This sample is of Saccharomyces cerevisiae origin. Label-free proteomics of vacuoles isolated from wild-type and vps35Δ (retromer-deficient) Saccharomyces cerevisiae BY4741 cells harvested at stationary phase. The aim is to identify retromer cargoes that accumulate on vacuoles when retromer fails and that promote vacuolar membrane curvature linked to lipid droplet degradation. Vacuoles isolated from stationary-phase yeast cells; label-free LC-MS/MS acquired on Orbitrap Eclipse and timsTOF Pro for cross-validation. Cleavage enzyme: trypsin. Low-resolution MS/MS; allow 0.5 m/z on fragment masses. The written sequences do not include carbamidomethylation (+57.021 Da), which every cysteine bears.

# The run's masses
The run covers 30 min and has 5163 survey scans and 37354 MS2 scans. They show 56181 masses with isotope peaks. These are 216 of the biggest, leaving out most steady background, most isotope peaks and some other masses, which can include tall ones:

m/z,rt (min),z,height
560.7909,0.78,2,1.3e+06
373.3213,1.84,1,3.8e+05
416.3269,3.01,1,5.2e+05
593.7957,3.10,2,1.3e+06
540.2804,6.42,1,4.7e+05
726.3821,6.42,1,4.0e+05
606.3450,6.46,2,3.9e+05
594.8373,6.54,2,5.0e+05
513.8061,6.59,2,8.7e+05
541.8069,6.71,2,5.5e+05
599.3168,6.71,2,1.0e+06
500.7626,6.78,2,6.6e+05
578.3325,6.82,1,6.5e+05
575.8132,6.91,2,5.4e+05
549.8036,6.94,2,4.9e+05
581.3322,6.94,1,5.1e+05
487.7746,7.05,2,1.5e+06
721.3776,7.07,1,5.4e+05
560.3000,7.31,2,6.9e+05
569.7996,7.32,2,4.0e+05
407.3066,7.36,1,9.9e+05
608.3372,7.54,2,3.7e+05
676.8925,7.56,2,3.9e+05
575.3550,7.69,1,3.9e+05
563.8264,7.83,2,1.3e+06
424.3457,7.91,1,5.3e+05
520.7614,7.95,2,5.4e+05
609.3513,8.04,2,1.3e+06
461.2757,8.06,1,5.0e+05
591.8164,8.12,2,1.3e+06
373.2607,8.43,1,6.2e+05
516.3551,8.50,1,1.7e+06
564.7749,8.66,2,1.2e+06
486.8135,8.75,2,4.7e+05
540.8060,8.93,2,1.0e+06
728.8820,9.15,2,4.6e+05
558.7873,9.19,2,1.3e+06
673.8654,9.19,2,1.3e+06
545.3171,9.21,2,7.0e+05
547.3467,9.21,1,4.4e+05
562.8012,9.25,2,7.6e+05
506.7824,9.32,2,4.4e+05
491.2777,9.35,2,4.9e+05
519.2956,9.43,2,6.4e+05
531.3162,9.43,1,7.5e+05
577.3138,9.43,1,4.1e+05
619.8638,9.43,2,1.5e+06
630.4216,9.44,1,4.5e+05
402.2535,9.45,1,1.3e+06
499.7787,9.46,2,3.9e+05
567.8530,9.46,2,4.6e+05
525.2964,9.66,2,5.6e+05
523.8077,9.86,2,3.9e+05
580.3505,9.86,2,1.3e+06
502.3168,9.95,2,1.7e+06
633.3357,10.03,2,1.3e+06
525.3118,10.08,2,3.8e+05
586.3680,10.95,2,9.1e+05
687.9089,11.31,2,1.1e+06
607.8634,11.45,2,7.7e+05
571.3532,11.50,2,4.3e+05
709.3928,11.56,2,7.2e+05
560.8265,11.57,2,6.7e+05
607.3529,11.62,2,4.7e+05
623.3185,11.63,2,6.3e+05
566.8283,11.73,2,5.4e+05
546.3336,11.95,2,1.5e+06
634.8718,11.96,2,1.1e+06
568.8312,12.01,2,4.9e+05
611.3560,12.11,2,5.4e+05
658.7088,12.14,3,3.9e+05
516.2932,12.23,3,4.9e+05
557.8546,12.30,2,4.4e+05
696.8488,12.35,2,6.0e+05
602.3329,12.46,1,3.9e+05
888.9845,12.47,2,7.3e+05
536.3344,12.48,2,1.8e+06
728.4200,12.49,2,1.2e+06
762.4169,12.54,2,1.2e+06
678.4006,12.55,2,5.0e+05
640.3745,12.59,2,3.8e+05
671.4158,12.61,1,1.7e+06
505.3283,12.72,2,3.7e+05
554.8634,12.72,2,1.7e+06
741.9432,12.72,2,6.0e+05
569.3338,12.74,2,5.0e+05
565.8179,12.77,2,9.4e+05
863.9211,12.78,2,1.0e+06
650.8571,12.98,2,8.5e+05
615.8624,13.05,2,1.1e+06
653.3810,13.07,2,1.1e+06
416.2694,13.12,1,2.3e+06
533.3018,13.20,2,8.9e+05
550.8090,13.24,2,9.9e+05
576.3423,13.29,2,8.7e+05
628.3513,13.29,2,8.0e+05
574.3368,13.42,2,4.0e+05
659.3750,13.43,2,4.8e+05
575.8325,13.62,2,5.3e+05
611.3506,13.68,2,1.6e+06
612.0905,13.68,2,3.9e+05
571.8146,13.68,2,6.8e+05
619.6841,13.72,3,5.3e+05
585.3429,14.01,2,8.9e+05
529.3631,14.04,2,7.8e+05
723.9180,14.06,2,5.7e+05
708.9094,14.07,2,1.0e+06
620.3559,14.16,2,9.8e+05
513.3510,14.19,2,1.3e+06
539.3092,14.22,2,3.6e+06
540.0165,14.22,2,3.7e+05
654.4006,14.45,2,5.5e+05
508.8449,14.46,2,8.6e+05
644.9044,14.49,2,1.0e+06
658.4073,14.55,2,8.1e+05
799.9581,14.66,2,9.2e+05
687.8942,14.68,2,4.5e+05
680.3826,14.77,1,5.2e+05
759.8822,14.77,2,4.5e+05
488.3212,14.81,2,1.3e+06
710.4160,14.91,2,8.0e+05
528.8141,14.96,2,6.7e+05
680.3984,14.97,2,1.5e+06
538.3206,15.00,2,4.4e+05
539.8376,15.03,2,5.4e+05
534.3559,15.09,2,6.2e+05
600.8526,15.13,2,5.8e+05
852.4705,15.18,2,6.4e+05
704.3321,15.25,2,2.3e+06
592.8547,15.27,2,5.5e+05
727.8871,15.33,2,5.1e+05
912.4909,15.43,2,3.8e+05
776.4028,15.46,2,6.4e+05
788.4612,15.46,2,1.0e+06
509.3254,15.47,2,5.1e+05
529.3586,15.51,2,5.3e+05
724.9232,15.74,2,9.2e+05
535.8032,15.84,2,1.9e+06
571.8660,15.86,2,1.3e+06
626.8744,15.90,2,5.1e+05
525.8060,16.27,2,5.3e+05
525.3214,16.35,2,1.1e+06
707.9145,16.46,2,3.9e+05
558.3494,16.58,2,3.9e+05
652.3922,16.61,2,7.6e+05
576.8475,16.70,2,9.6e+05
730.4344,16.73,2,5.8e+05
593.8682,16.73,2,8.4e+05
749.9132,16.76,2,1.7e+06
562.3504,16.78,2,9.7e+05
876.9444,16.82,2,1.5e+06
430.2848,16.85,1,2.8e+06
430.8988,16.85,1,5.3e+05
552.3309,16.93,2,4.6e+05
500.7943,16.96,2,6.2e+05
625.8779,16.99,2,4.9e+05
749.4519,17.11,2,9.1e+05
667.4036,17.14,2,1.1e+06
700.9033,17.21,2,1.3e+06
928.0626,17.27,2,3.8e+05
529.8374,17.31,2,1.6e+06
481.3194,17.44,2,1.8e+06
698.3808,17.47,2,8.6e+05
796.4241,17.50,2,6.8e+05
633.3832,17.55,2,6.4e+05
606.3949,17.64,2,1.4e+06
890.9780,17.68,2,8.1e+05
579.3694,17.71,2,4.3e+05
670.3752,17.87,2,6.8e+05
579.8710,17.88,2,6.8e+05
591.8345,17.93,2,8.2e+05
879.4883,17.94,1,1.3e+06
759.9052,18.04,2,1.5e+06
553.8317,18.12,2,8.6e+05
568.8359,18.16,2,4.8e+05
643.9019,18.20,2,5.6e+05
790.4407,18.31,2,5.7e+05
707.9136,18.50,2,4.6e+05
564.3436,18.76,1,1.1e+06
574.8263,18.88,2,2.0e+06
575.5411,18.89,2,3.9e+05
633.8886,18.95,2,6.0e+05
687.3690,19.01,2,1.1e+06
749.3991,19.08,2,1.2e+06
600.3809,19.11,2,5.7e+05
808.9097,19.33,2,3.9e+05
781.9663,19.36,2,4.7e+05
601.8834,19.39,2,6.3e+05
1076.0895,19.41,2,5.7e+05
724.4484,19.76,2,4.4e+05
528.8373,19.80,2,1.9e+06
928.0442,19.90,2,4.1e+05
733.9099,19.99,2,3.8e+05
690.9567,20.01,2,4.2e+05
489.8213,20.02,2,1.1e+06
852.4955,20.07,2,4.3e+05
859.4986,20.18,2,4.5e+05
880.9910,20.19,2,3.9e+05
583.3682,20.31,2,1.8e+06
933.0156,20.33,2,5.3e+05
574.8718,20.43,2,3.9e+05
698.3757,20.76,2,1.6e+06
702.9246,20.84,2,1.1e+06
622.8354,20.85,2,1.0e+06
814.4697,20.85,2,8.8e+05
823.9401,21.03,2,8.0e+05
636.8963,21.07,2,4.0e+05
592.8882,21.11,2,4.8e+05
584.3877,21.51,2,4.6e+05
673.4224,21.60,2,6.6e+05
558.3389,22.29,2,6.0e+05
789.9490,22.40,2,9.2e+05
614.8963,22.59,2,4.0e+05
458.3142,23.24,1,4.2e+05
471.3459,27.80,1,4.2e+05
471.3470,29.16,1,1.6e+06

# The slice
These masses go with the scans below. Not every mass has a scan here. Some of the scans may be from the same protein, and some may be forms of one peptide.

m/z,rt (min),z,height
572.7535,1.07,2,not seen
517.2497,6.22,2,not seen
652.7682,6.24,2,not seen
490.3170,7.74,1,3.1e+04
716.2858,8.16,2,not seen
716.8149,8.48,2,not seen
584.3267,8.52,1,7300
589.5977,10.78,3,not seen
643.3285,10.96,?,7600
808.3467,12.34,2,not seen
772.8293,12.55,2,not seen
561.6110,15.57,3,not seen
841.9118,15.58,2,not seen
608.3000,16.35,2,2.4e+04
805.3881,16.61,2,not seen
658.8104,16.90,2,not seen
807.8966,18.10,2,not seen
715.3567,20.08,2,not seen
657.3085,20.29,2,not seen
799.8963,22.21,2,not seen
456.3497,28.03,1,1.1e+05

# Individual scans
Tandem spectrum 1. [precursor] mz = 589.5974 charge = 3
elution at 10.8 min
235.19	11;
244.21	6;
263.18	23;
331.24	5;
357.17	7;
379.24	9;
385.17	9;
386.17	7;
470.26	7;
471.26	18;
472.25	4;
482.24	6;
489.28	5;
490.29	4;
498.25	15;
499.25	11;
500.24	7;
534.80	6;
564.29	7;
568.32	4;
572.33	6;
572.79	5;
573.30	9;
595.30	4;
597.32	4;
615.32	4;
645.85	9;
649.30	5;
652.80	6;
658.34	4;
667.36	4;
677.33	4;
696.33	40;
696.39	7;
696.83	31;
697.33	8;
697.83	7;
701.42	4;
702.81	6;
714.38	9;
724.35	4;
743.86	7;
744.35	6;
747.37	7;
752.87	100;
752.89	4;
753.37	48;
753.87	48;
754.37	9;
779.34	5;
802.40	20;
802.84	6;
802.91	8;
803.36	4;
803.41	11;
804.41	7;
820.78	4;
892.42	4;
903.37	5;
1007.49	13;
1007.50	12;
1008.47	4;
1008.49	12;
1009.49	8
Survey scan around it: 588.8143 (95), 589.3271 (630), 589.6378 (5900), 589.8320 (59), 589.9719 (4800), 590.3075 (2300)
Ion assignments: [(235.19, "a2"), (263.18, "b2"), (357.17, "y3-H2O"), (471.26, "y4-H2O"), (489.28, "y4"), (572.79, "y9 2+"), (652.80, "y10 2+"), (696.33, "y11 2+"), (747.37, "y6"), (752.87, "y12 2+"), (802.40, "y13 2+"), (1007.49, "y8")]
Possible sequences:
* YVISCHPYEENEAR - 99%

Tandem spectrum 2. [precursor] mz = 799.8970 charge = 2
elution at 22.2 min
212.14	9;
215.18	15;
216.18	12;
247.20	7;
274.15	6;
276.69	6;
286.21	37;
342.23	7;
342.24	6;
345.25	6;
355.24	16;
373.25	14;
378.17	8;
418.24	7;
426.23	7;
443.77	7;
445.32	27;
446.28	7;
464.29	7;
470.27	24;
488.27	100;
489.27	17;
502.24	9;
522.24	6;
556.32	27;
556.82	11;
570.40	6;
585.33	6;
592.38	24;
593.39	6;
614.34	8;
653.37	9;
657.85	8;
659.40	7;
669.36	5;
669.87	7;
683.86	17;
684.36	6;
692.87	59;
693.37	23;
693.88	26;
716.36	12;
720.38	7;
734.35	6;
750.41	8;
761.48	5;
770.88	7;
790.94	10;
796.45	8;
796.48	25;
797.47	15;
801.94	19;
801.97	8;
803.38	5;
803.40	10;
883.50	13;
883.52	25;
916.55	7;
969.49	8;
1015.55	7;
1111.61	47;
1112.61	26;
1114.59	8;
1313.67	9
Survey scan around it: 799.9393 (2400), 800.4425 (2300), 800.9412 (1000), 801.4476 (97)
Ion assignments: [(215.18, "b2"), (286.21, "b3"), (345.25, "a4"), (355.24, "b4-H2O"), (373.25, "b4"), (445.32, "y4"), (446.28, "y4 isotope"), (470.27, "b5-H2O"), (488.27, "b5"), (489.27, "b5 isotope"), (556.32, "y10 2+"), (585.33, "b6"), (592.38, "y5"), (593.39, "y5 isotope"), (683.86, "y13-H2O 2+"), (692.87, "y13 2+"), (716.36, "b7"), (790.94, "parent-H2O 2+"), (796.48, "y7"), (797.47, "y7 isotope"), (803.40, "b8"), (883.52, "y8"), (1111.61, "y10"), (1112.61, "y10 isotope"), (1313.67, "y12")]
Possible sequences:
* TIASDPMSGFFGLQK - 99%

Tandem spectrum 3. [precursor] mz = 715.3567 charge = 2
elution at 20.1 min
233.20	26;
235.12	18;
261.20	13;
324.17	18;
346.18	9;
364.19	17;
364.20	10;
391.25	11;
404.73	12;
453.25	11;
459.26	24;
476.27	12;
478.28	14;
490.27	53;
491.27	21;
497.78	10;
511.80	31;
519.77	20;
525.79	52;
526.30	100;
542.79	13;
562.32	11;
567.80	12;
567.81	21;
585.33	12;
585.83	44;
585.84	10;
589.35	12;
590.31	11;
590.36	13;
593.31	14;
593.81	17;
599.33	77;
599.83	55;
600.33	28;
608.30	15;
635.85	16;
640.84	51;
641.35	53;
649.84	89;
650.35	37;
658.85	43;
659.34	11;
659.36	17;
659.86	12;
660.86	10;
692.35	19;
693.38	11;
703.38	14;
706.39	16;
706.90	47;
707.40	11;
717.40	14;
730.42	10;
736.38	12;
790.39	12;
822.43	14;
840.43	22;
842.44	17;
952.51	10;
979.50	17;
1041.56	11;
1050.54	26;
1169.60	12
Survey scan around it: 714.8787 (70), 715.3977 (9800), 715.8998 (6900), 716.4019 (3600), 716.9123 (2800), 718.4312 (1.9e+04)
Ion assignments: [(233.20, "y2 or a2"), (261.20, "b2"), (459.26, "b4-H2O"), (490.27, "b8 2+"), (525.79, "b9 2+"), (562.32, "a5"), (585.33, "y10 2+"), (590.36, "b5"), (599.33, "b10 2+"), (649.84, "b11 2+ or y11-H2O 2+"), (658.85, "y11 2+"), (703.38, "y6"), (706.39, "parent-H2O 2+"), (822.43, "y7-H2O"), (840.43, "y7"), (842.44, "b7"), (979.50, "b8"), (1050.54, "b9"), (1169.60, "y10")]
Possible sequences:
* LFESLHDHAFTL - 99%

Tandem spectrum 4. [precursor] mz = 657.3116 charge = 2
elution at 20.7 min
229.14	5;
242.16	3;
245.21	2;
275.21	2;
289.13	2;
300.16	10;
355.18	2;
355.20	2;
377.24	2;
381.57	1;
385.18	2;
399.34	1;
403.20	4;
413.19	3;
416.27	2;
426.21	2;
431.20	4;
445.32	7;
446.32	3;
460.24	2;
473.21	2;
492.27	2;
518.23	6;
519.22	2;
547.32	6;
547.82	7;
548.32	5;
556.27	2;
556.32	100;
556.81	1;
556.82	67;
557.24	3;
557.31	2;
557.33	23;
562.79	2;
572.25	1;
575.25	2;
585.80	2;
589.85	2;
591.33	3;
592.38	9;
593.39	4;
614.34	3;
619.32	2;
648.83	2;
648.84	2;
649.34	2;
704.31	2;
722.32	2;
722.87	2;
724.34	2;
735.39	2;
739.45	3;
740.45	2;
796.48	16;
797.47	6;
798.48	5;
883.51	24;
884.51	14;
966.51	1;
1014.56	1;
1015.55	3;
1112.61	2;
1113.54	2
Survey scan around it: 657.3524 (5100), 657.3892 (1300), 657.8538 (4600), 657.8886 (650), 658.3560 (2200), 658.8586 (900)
Compared with scan 2, this peptide measures about 285.17 Da lighter. Shared peaks include that scan's y4, y5, y7, y8 and y10 2+. Moved by the same mass: scan 2's b6 to 300.16 (b3 here), b7 to 431.20 (b4 here), b8 to 518.23 (b5 here).
Ion assignments: [(300.16, "b3"), (403.20, "a4"), (413.19, "b4-H2O"), (431.20, "b4"), (445.32, "y4"), (518.23, "b5"), (519.22, "b5 isotope"), (556.32, "y10 2+"), (557.33, "b6-H2O"), (592.38, "y5"), (593.39, "y5 isotope"), (704.31, "b7-H2O"), (722.32, "b7"), (739.45, "y6"), (740.45, "y6 isotope"), (796.48, "y7"), (797.47, "y7 isotope"), (883.51, "y8"), (884.51, "y8 isotope")]
Possible sequences:
* SDPMSGFFGLQK - 99%

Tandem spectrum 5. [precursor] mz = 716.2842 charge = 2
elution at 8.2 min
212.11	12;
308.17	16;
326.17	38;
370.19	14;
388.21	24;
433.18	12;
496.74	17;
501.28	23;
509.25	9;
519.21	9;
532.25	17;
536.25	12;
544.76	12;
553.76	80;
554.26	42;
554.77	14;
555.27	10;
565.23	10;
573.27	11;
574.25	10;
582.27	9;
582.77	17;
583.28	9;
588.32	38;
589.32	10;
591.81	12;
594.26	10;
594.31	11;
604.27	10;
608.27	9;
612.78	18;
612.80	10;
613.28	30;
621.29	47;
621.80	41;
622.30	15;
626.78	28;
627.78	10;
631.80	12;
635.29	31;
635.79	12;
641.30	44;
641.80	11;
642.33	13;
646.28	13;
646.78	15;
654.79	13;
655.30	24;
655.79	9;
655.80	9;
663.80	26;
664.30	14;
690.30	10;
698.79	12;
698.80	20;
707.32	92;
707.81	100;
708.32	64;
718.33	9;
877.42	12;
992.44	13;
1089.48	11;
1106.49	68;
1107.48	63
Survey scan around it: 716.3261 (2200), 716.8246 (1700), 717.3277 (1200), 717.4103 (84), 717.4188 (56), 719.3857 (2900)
Ion assignments: [(308.17, "y3-H2O"), (326.17, "y3"), (370.19, "b3-H2O"), (388.21, "b3"), (501.28, "b4"), (553.76, "b10 2+"), (555.27, "y5"), (588.32, "b5"), (589.32, "b5 isotope"), (707.32, "parent-H2O 2+"), (877.42, "b8"), (992.44, "b9"), (1089.48, "b10-NH3"), (1106.49, "b10")]
Possible sequences:
* YSHLSSSDDNYGS - 99%

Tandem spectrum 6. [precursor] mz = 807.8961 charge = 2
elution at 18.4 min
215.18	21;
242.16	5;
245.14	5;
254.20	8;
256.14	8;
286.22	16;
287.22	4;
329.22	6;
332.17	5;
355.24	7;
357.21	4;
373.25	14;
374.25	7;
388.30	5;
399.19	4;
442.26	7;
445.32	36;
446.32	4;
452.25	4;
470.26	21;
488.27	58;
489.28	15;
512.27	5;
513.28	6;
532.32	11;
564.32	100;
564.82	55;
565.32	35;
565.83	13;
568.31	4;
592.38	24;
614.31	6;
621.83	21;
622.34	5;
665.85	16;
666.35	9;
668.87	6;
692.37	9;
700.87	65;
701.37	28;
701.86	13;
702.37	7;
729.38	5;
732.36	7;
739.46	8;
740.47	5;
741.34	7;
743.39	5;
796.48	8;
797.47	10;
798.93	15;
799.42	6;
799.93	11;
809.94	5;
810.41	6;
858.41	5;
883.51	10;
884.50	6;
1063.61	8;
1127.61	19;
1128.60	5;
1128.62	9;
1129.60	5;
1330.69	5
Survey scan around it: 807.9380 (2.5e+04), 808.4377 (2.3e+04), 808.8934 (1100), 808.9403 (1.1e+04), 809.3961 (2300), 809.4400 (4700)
Against scan 2, this peptide measures about 16.00 Da heavier. The peaks in common include scan 2's b2, b3, b4, b5, y4, y5, y7 and y8. Shifted by that mass, divided by the ion's charge: that scan's b7 to 732.36, y10 to 1127.61, y10 2+ to 564.32, y13 2+ to 700.87.
Ion assignments: [(215.18, "b2"), (286.22, "b3"), (355.24, "b4-H2O"), (373.25, "b4"), (388.30, "y3"), (442.26, "y8 2+"), (445.32, "y4"), (446.32, "y4 isotope"), (470.26, "b5-H2O"), (488.27, "b5"), (489.28, "b5 isotope"), (564.32, "y10 2+"), (568.31, "b6-NH3"), (592.38, "y5"), (621.83, "y11 2+"), (700.87, "y13 2+"), (732.36, "b7"), (739.46, "y6"), (796.48, "y7"), (798.93, "parent-H2O 2+"), (858.41, "b9-H2O"), (883.51, "y8"), (884.50, "y8 isotope"), (1127.61, "y10"), (1128.60, "y10 isotope")]
Possible sequences:
* TIASDPM(ox)SGFFGLQK - 99%

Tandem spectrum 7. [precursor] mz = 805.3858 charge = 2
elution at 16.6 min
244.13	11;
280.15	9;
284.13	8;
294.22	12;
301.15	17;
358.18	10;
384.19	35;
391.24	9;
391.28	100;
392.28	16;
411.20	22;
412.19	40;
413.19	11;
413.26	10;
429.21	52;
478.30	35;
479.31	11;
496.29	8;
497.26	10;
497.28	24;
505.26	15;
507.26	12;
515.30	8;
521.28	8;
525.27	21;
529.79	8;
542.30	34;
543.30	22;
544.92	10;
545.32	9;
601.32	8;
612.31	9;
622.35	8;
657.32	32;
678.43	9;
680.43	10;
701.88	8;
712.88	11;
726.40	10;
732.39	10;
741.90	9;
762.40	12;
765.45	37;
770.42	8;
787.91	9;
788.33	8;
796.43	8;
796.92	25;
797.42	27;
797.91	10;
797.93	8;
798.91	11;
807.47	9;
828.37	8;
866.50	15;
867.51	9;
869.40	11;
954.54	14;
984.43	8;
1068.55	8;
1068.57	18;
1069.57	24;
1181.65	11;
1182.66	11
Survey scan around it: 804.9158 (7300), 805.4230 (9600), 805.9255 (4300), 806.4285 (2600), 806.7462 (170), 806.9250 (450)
Ion assignments: [(294.22, "y2"), (391.28, "y3"), (392.28, "y3 isotope"), (411.20, "b5-H2O"), (412.19, "b5-NH3"), (413.19, "b5-NH3 isotope"), (429.21, "b5"), (478.30, "y4"), (479.31, "y4 isotope"), (525.27, "b6-NH3"), (542.30, "b6"), (657.32, "b7"), (678.43, "y6"), (712.88, "y13 2+"), (726.40, "b8-H2O"), (765.45, "y7"), (796.43, "parent-H2O 2+"), (828.37, "b9-NH3"), (866.50, "y8"), (867.51, "y8 isotope"), (1068.57, "y10"), (1181.65, "y11")]
Possible sequences:
* AGGNELDSTSSLSPFK - 99%

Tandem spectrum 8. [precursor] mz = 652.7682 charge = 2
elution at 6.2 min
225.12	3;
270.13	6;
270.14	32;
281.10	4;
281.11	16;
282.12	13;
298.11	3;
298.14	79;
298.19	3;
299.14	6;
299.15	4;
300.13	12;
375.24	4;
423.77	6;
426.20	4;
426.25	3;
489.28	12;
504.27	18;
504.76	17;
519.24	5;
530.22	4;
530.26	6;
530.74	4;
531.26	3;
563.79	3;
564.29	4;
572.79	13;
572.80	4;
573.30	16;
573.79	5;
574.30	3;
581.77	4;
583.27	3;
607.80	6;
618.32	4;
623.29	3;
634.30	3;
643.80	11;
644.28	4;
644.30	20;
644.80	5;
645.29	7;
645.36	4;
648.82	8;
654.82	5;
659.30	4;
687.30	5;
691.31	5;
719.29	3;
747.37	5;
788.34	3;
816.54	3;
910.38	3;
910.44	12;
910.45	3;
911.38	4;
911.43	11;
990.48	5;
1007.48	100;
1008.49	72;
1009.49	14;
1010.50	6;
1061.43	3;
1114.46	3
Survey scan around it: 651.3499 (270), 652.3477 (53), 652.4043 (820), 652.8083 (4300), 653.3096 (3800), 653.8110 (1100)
Against scan 1, this peptide measures about 462.25 Da lighter. Recurring here: scan 1's y4, y6, y8 and y9 2+.
Ion assignments: [(270.14, "a2"), (281.11, "b2-NH3"), (298.14, "b2"), (375.24, "y3"), (489.28, "y4"), (504.27, "y8 2+"), (572.79, "y9 2+"), (618.32, "y5"), (643.80, "parent-H2O 2+"), (659.30, "a5"), (687.30, "b5"), (747.37, "y6"), (788.34, "a6"), (910.44, "y7"), (990.48, "y8-NH3"), (1007.48, "y8"), (1008.49, "y8 isotope")]
Possible sequences:
* CHPYEENEAR - 99%

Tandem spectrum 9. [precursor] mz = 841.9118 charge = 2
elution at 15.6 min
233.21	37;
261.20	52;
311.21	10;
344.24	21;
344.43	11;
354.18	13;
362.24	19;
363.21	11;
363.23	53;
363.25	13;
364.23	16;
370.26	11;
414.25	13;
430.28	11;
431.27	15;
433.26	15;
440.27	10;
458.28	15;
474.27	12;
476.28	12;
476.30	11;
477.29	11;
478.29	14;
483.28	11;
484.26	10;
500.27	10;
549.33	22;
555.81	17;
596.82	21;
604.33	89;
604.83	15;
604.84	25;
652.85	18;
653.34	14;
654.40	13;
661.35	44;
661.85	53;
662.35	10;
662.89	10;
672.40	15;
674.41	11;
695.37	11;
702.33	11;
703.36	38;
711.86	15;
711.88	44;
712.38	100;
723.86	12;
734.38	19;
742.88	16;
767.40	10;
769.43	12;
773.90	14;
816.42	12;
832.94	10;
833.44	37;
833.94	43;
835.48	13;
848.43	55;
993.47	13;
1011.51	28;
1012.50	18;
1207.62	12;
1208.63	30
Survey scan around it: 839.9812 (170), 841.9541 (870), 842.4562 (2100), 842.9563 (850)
Ion assignments: [(233.21, "a2"), (261.20, "b2"), (344.24, "b3-H2O"), (362.24, "b3"), (363.23, "y3"), (458.28, "b4-H2O"), (476.28, "b4"), (483.28, "y4-NH3"), (500.27, "y4"), (555.81, "y9 2+"), (604.33, "y10 2+"), (661.35, "y11 2+"), (672.40, "b6"), (711.88, "y12 2+"), (734.38, "y6"), (832.94, "parent-H2O 2+"), (835.48, "b7"), (848.43, "y7"), (993.47, "y8-H2O"), (1011.51, "y8"), (1012.50, "y8 isotope"), (1207.62, "y10")]
Possible sequences:
* FITNPVYNSFHSEK - 99%

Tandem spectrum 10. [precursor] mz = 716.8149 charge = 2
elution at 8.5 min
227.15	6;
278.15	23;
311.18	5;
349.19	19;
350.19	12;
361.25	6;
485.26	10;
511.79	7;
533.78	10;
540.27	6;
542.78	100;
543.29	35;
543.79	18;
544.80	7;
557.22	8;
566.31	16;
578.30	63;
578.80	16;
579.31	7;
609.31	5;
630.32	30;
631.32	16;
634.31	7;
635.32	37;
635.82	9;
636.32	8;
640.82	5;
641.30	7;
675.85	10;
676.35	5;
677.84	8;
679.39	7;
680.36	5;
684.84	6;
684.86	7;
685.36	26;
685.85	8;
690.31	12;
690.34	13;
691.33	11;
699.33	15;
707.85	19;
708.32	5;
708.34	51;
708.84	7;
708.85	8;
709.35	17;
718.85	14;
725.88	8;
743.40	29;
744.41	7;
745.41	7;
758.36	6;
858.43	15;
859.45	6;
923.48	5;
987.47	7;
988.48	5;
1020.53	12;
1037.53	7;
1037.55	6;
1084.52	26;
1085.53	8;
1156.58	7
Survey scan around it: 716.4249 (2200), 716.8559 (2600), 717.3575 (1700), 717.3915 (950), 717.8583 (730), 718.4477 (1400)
Ion assignments: [(278.15, "b2"), (349.19, "b3"), (485.26, "y8-H2O 2+"), (533.78, "y9-H2O 2+"), (542.78, "y9 2+"), (557.22, "b5-H2O"), (578.30, "y10 2+"), (630.32, "y5"), (631.32, "y5 isotope"), (635.32, "y11 2+"), (690.34, "b6"), (707.85, "parent-H2O 2+"), (743.40, "y6"), (744.41, "y6 isotope"), (858.43, "y7"), (859.45, "y7 isotope"), (987.47, "y8"), (988.48, "y8 isotope"), (1084.52, "y9"), (1085.53, "y9 isotope")]
Possible sequences:
* YNAPEDIGNHM(ox)R - 99%

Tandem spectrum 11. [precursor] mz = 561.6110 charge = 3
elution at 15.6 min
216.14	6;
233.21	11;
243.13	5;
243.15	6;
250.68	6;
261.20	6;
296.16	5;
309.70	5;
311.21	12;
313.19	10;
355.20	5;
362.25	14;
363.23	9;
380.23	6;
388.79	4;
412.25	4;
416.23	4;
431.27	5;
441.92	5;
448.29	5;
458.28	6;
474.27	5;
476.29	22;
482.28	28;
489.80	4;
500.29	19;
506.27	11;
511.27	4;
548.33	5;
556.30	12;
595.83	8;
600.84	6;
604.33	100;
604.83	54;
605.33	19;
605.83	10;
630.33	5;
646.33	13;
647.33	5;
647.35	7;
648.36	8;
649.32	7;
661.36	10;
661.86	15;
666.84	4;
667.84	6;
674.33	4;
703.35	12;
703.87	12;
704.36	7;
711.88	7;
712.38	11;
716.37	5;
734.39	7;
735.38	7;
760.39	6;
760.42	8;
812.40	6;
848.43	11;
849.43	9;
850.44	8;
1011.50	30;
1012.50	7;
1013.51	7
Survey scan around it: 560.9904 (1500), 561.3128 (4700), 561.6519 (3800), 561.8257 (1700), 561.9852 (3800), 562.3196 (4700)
The same neutral mass as scan 9, in a different charge state and at about the same time. Shared peaks include scan 9's b4, y3, y4, y6, y7, y8, y10 2+ and y12 2+.
Ion assignments: [(233.21, "a2"), (243.15, "b2-H2O"), (250.68, "y4 2+"), (261.20, "b2"), (362.25, "b3"), (363.23, "y3"), (448.29, "a4"), (458.28, "b4-H2O"), (476.29, "b4"), (482.28, "y4-H2O"), (500.29, "y4"), (506.27, "y8 2+"), (604.33, "y10 2+"), (630.33, "y5-NH3"), (711.88, "y12 2+"), (716.37, "y6-H2O"), (734.39, "y6"), (848.43, "y7"), (1011.50, "y8"), (1012.50, "y8 isotope")]
Possible sequences:
* FITNPVYNSFHSEK - 99%

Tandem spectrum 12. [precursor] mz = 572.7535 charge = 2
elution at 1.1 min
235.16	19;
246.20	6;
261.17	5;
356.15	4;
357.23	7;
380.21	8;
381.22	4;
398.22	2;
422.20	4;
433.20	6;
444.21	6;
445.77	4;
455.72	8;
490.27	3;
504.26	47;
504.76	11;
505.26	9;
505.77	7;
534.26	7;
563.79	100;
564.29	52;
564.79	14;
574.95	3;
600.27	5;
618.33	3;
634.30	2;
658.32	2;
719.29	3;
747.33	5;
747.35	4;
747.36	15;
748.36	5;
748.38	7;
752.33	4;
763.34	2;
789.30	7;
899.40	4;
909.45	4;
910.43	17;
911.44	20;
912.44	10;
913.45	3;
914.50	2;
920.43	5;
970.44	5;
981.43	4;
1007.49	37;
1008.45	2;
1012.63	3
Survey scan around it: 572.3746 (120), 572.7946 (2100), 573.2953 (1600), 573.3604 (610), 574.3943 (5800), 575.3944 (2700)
Against scan 8, this peptide measures about 160.03 Da lighter. The peaks in common include scan 8's y5, y6, y7, y8 and y8 2+.
Ion assignments: [(235.16, "b2"), (246.20, "y2"), (357.23, "y3-H2O"), (380.21, "b3-H2O"), (398.22, "b3"), (455.72, "y7 2+"), (504.26, "y8 2+"), (563.79, "parent-H2O 2+"), (600.27, "y5-H2O"), (618.33, "y5"), (747.36, "y6"), (748.36, "y6 isotope"), (752.33, "b6-H2O"), (899.40, "b7"), (910.43, "y7"), (970.44, "b8"), (1007.49, "y8"), (1008.45, "y8 isotope")]
Possible sequences:
* HPYEENEAR - 99%

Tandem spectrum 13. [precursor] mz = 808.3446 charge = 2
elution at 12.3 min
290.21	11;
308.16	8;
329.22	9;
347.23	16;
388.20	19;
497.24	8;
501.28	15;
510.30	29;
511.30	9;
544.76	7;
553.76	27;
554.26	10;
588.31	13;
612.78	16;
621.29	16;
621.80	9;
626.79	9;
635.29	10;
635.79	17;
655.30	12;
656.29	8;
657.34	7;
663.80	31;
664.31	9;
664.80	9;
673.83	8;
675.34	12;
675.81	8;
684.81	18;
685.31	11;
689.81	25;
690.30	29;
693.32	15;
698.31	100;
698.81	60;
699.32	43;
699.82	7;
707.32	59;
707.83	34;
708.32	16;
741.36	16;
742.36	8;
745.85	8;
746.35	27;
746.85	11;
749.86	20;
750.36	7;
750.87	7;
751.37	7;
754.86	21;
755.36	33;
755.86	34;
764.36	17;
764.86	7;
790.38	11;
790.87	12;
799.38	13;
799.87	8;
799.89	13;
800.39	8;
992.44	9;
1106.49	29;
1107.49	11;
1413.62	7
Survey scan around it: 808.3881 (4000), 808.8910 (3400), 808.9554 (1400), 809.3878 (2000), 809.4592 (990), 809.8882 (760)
Compared with scan 5, the neutral mass is about 184.12 Da heavier. Shared peaks include that scan's b3, b4, b5, b9, b10 and b10 2+. Shifted by that mass: that scan's y3 to 510.30 (y5 here).
Ion assignments: [(290.21, "y3"), (329.22, "y4-H2O"), (347.23, "y4"), (388.20, "b3"), (501.28, "b4"), (510.30, "y5"), (511.30, "y5 isotope"), (544.76, "b10-H2O 2+"), (553.76, "b10 2+"), (588.31, "b5"), (635.29, "b11 2+"), (663.80, "b12 2+"), (675.34, "b6"), (707.32, "b13 2+"), (799.38, "parent-H2O 2+"), (992.44, "b9"), (1106.49, "b10"), (1107.49, "b10 isotope"), (1413.62, "b13")]
Possible sequences:
* YSHLSSSDDNYGSLA - 99%

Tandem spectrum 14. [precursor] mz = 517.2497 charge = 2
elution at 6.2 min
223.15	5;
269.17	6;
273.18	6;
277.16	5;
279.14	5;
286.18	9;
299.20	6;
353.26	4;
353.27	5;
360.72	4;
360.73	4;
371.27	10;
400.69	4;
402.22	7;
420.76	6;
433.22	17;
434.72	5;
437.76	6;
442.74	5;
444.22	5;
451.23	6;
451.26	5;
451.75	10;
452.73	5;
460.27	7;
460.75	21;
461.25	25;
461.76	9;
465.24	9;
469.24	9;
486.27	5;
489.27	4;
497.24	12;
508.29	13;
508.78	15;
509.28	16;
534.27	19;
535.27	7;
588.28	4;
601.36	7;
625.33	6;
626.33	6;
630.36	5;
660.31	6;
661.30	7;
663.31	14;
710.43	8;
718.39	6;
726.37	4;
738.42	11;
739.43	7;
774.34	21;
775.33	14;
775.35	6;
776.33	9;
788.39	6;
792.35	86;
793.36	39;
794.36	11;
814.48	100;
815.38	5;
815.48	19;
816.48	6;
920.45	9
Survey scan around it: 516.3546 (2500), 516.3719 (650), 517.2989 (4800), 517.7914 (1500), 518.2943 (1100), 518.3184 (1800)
Ion assignments: [(279.14, "y2-NH3"), (353.27, "b3-H2O"), (371.27, "b3"), (433.22, "y3"), (460.75, "y7 2+"), (508.29, "parent-H2O 2+"), (534.27, "y4"), (535.27, "y4 isotope"), (601.36, "b5"), (663.31, "y5"), (710.43, "a6"), (738.42, "b6"), (774.34, "y6-H2O"), (792.35, "y6"), (793.36, "y6 isotope"), (920.45, "y7")]
Possible sequences:
* LKEETHYN - 99%

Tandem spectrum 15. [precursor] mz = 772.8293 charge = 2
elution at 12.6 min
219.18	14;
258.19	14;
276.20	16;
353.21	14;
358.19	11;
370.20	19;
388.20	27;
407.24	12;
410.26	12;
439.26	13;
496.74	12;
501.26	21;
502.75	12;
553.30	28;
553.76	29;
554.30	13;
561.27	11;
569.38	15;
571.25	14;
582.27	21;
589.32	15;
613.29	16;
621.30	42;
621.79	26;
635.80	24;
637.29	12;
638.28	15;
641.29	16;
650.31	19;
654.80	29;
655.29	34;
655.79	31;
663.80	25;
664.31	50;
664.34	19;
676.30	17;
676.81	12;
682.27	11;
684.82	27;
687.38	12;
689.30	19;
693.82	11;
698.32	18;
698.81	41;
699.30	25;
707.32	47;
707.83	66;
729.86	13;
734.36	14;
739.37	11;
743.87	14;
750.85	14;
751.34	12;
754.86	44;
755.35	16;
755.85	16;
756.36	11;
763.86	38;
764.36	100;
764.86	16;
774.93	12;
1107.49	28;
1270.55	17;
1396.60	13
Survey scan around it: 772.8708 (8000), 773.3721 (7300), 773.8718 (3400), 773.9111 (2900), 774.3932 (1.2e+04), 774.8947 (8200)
Relative to scan 13, the neutral mass is about 71.03 Da lighter. Shared peaks include that scan's b3, b4 and b13 2+. Moved by the same mass: that scan's y3 to 219.18 (y2 here), y4 to 276.20 (y3 here), y5 to 439.26 (y4 here).
Ion assignments: [(219.18, "y2"), (258.19, "y3-H2O"), (276.20, "y3"), (370.20, "b3-H2O"), (388.20, "b3"), (439.26, "y4"), (501.26, "b4"), (553.30, "y5"), (650.31, "y6-H2O"), (707.32, "b13 2+"), (763.86, "parent-H2O 2+"), (1396.60, "b13-NH3")]
Possible sequences:
* YSHLSSSDDNYGSL - 99%

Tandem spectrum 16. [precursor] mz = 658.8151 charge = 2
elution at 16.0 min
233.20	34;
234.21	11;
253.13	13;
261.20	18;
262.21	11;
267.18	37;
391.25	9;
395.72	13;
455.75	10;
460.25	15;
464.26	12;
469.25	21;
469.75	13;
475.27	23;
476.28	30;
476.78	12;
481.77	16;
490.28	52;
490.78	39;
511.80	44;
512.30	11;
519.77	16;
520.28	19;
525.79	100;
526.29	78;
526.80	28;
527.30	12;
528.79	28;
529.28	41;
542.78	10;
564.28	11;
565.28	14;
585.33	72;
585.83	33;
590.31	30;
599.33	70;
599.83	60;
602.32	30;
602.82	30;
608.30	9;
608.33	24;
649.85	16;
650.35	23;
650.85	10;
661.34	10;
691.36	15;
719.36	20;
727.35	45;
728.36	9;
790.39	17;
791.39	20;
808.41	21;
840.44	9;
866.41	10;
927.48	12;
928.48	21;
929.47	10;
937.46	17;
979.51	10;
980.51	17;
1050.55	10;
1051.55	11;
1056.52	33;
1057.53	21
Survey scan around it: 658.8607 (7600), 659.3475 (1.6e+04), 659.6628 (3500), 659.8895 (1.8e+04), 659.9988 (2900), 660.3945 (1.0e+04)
Against scan 3, this peptide measures about 113.08 Da lighter. Shared peaks include that scan's b2, b8, b8 2+, b9, b9 2+ and b10 2+. Shifted by that mass, divided by the ion's charge: that scan's y6 to 590.31 (y5 here), y7 to 727.35 (y6 here), y10 to 1056.52 (y9 here), y10 2+ to 528.79 (y9 2+ here), y11 2+ to 602.32 (y10 2+ here).
Ion assignments: [(233.20, "a2"), (261.20, "b2"), (267.18, "y2"), (464.26, "y8 2+"), (475.27, "y4"), (490.28, "b8 2+"), (525.79, "b9 2+"), (528.79, "y9 2+"), (590.31, "y5"), (599.33, "b10 2+"), (602.32, "y10 2+"), (649.85, "parent-H2O 2+"), (727.35, "y6"), (728.36, "y6 isotope"), (840.44, "y7"), (927.48, "y8"), (979.51, "b8"), (1050.55, "b9"), (1056.52, "y9"), (1057.53, "y9 isotope")]
Possible sequences:
* LFESLHDHAFT - 99%

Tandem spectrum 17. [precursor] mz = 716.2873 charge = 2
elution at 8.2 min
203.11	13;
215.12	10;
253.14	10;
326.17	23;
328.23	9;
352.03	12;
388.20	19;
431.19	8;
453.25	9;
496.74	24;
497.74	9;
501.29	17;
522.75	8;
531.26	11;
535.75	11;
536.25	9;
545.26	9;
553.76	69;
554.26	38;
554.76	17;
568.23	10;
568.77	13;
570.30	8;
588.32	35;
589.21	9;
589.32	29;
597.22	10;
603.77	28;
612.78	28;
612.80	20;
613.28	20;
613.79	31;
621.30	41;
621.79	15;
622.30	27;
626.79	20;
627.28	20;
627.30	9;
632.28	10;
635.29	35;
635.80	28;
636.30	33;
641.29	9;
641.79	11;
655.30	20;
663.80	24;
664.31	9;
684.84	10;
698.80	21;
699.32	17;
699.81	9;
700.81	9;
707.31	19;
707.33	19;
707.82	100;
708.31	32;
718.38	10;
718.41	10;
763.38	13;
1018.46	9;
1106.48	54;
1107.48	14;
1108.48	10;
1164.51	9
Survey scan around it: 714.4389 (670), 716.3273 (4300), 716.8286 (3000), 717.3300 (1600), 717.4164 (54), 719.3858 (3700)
The same precursor as scan 5 and at about the same time. Shared peaks include scan 5's b3, b4, b5, b10, b10 2+ and y3.
Ion assignments: [(326.17, "y3"), (388.20, "b3"), (501.29, "b4"), (553.76, "b10 2+"), (570.30, "b5-H2O"), (588.32, "b5"), (589.21, "b5 isotope"), (707.31, "parent-H2O 2+"), (1106.48, "b10"), (1107.48, "b10 isotope"), (1164.51, "y11-NH3")]
Possible sequences:
* YSHLSSSDDNYGS - 99%

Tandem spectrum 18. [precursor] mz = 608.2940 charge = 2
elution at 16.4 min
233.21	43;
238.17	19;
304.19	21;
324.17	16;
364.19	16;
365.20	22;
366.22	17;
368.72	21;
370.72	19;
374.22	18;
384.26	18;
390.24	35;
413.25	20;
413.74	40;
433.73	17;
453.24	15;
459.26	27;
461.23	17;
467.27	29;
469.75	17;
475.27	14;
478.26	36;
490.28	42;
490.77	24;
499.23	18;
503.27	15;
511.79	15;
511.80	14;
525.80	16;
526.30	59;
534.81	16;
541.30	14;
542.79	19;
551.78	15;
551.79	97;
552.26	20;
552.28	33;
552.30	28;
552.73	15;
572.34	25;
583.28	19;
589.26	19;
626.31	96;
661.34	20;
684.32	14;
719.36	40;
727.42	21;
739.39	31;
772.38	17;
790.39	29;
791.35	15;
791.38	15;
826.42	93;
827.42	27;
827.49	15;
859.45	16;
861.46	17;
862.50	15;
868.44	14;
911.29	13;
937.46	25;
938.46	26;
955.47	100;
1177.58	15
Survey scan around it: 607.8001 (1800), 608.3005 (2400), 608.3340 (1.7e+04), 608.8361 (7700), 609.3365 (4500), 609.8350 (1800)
Against scan 16, the neutral mass is about 101.04 Da lighter. Recurring here: that scan's b8 2+. Moved by the same mass, divided by the ion's charge: that scan's y4 to 374.22 (y3 here), y6 to 626.31 (y5 here), y7 to 739.39 (y6 here), y8 to 826.42 (y7 here), y8 2+ to 413.74 (y7 2+ here).
Ion assignments: [(233.21, "a2"), (374.22, "y3"), (390.24, "b3"), (413.74, "y7 2+"), (459.26, "b4-H2O"), (478.26, "y8 2+"), (490.28, "b8 2+"), (551.79, "y9 2+"), (572.34, "b5-H2O"), (626.31, "y5"), (727.42, "b6"), (739.39, "y6"), (826.42, "y7"), (827.42, "y7 isotope"), (937.46, "y8-H2O"), (955.47, "y8")]
Possible sequences:
* LFESLHDHAF - 99%

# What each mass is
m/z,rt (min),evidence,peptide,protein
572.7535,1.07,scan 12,HPYEENEAR,SNA2
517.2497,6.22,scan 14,LKEETHYN,LNP1
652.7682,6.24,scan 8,CHPYEENEAR,SNA2
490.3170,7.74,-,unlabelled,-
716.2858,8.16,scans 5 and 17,YSHLSSSDDNYGS,SNA2
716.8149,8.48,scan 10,YNAPEDIGNHM(ox)R,PBN1
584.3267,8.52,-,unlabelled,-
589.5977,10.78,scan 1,YVISCHPYEENEAR,SNA2
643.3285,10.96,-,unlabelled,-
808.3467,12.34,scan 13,YSHLSSSDDNYGSLA,SNA2
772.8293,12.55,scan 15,YSHLSSSDDNYGSL,SNA2
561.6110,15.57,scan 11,FITNPVYNSFHSEK,PBN1
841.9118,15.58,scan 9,FITNPVYNSFHSEK,PBN1
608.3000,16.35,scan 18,LFESLHDHAF,DPM1
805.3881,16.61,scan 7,AGGNELDSTSSLSPFK,LNP1
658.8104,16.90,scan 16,LFESLHDHAFT,DPM1
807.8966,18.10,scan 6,TIASDPM(ox)SGFFGLQK,DPM1
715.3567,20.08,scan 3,LFESLHDHAFTL,DPM1
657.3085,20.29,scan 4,SDPMSGFFGLQK,DPM1
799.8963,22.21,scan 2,TIASDPMSGFFGLQK,DPM1
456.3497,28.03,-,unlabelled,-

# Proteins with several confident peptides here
- Scans 1, 5, 8, 12, 13, 15 and 17: 6 peptides of Protein SNA2 (SNA2, P56508). These scans cover residues 51-79 of its 79 residues.
- Scans 2, 3, 4, 6, 16 and 18: 5 peptides of Dolichol-phosphate mannosyltransferase (DPM1, P14020). These scans cover residues 108-119 and 152-166 of its 267 residues.
- Scans 7 and 14: 2 peptides of Endoplasmic reticulum junction formation protein lunapark (LNP1, P38878). These scans cover residues 127-134 and 204-219 of its 278 residues.
- Scans 9, 10 and 11: 2 peptides of Protein PBN1 (PBN1, P25580). These scans cover residues 11-22 and 93-106 of its 416 residues.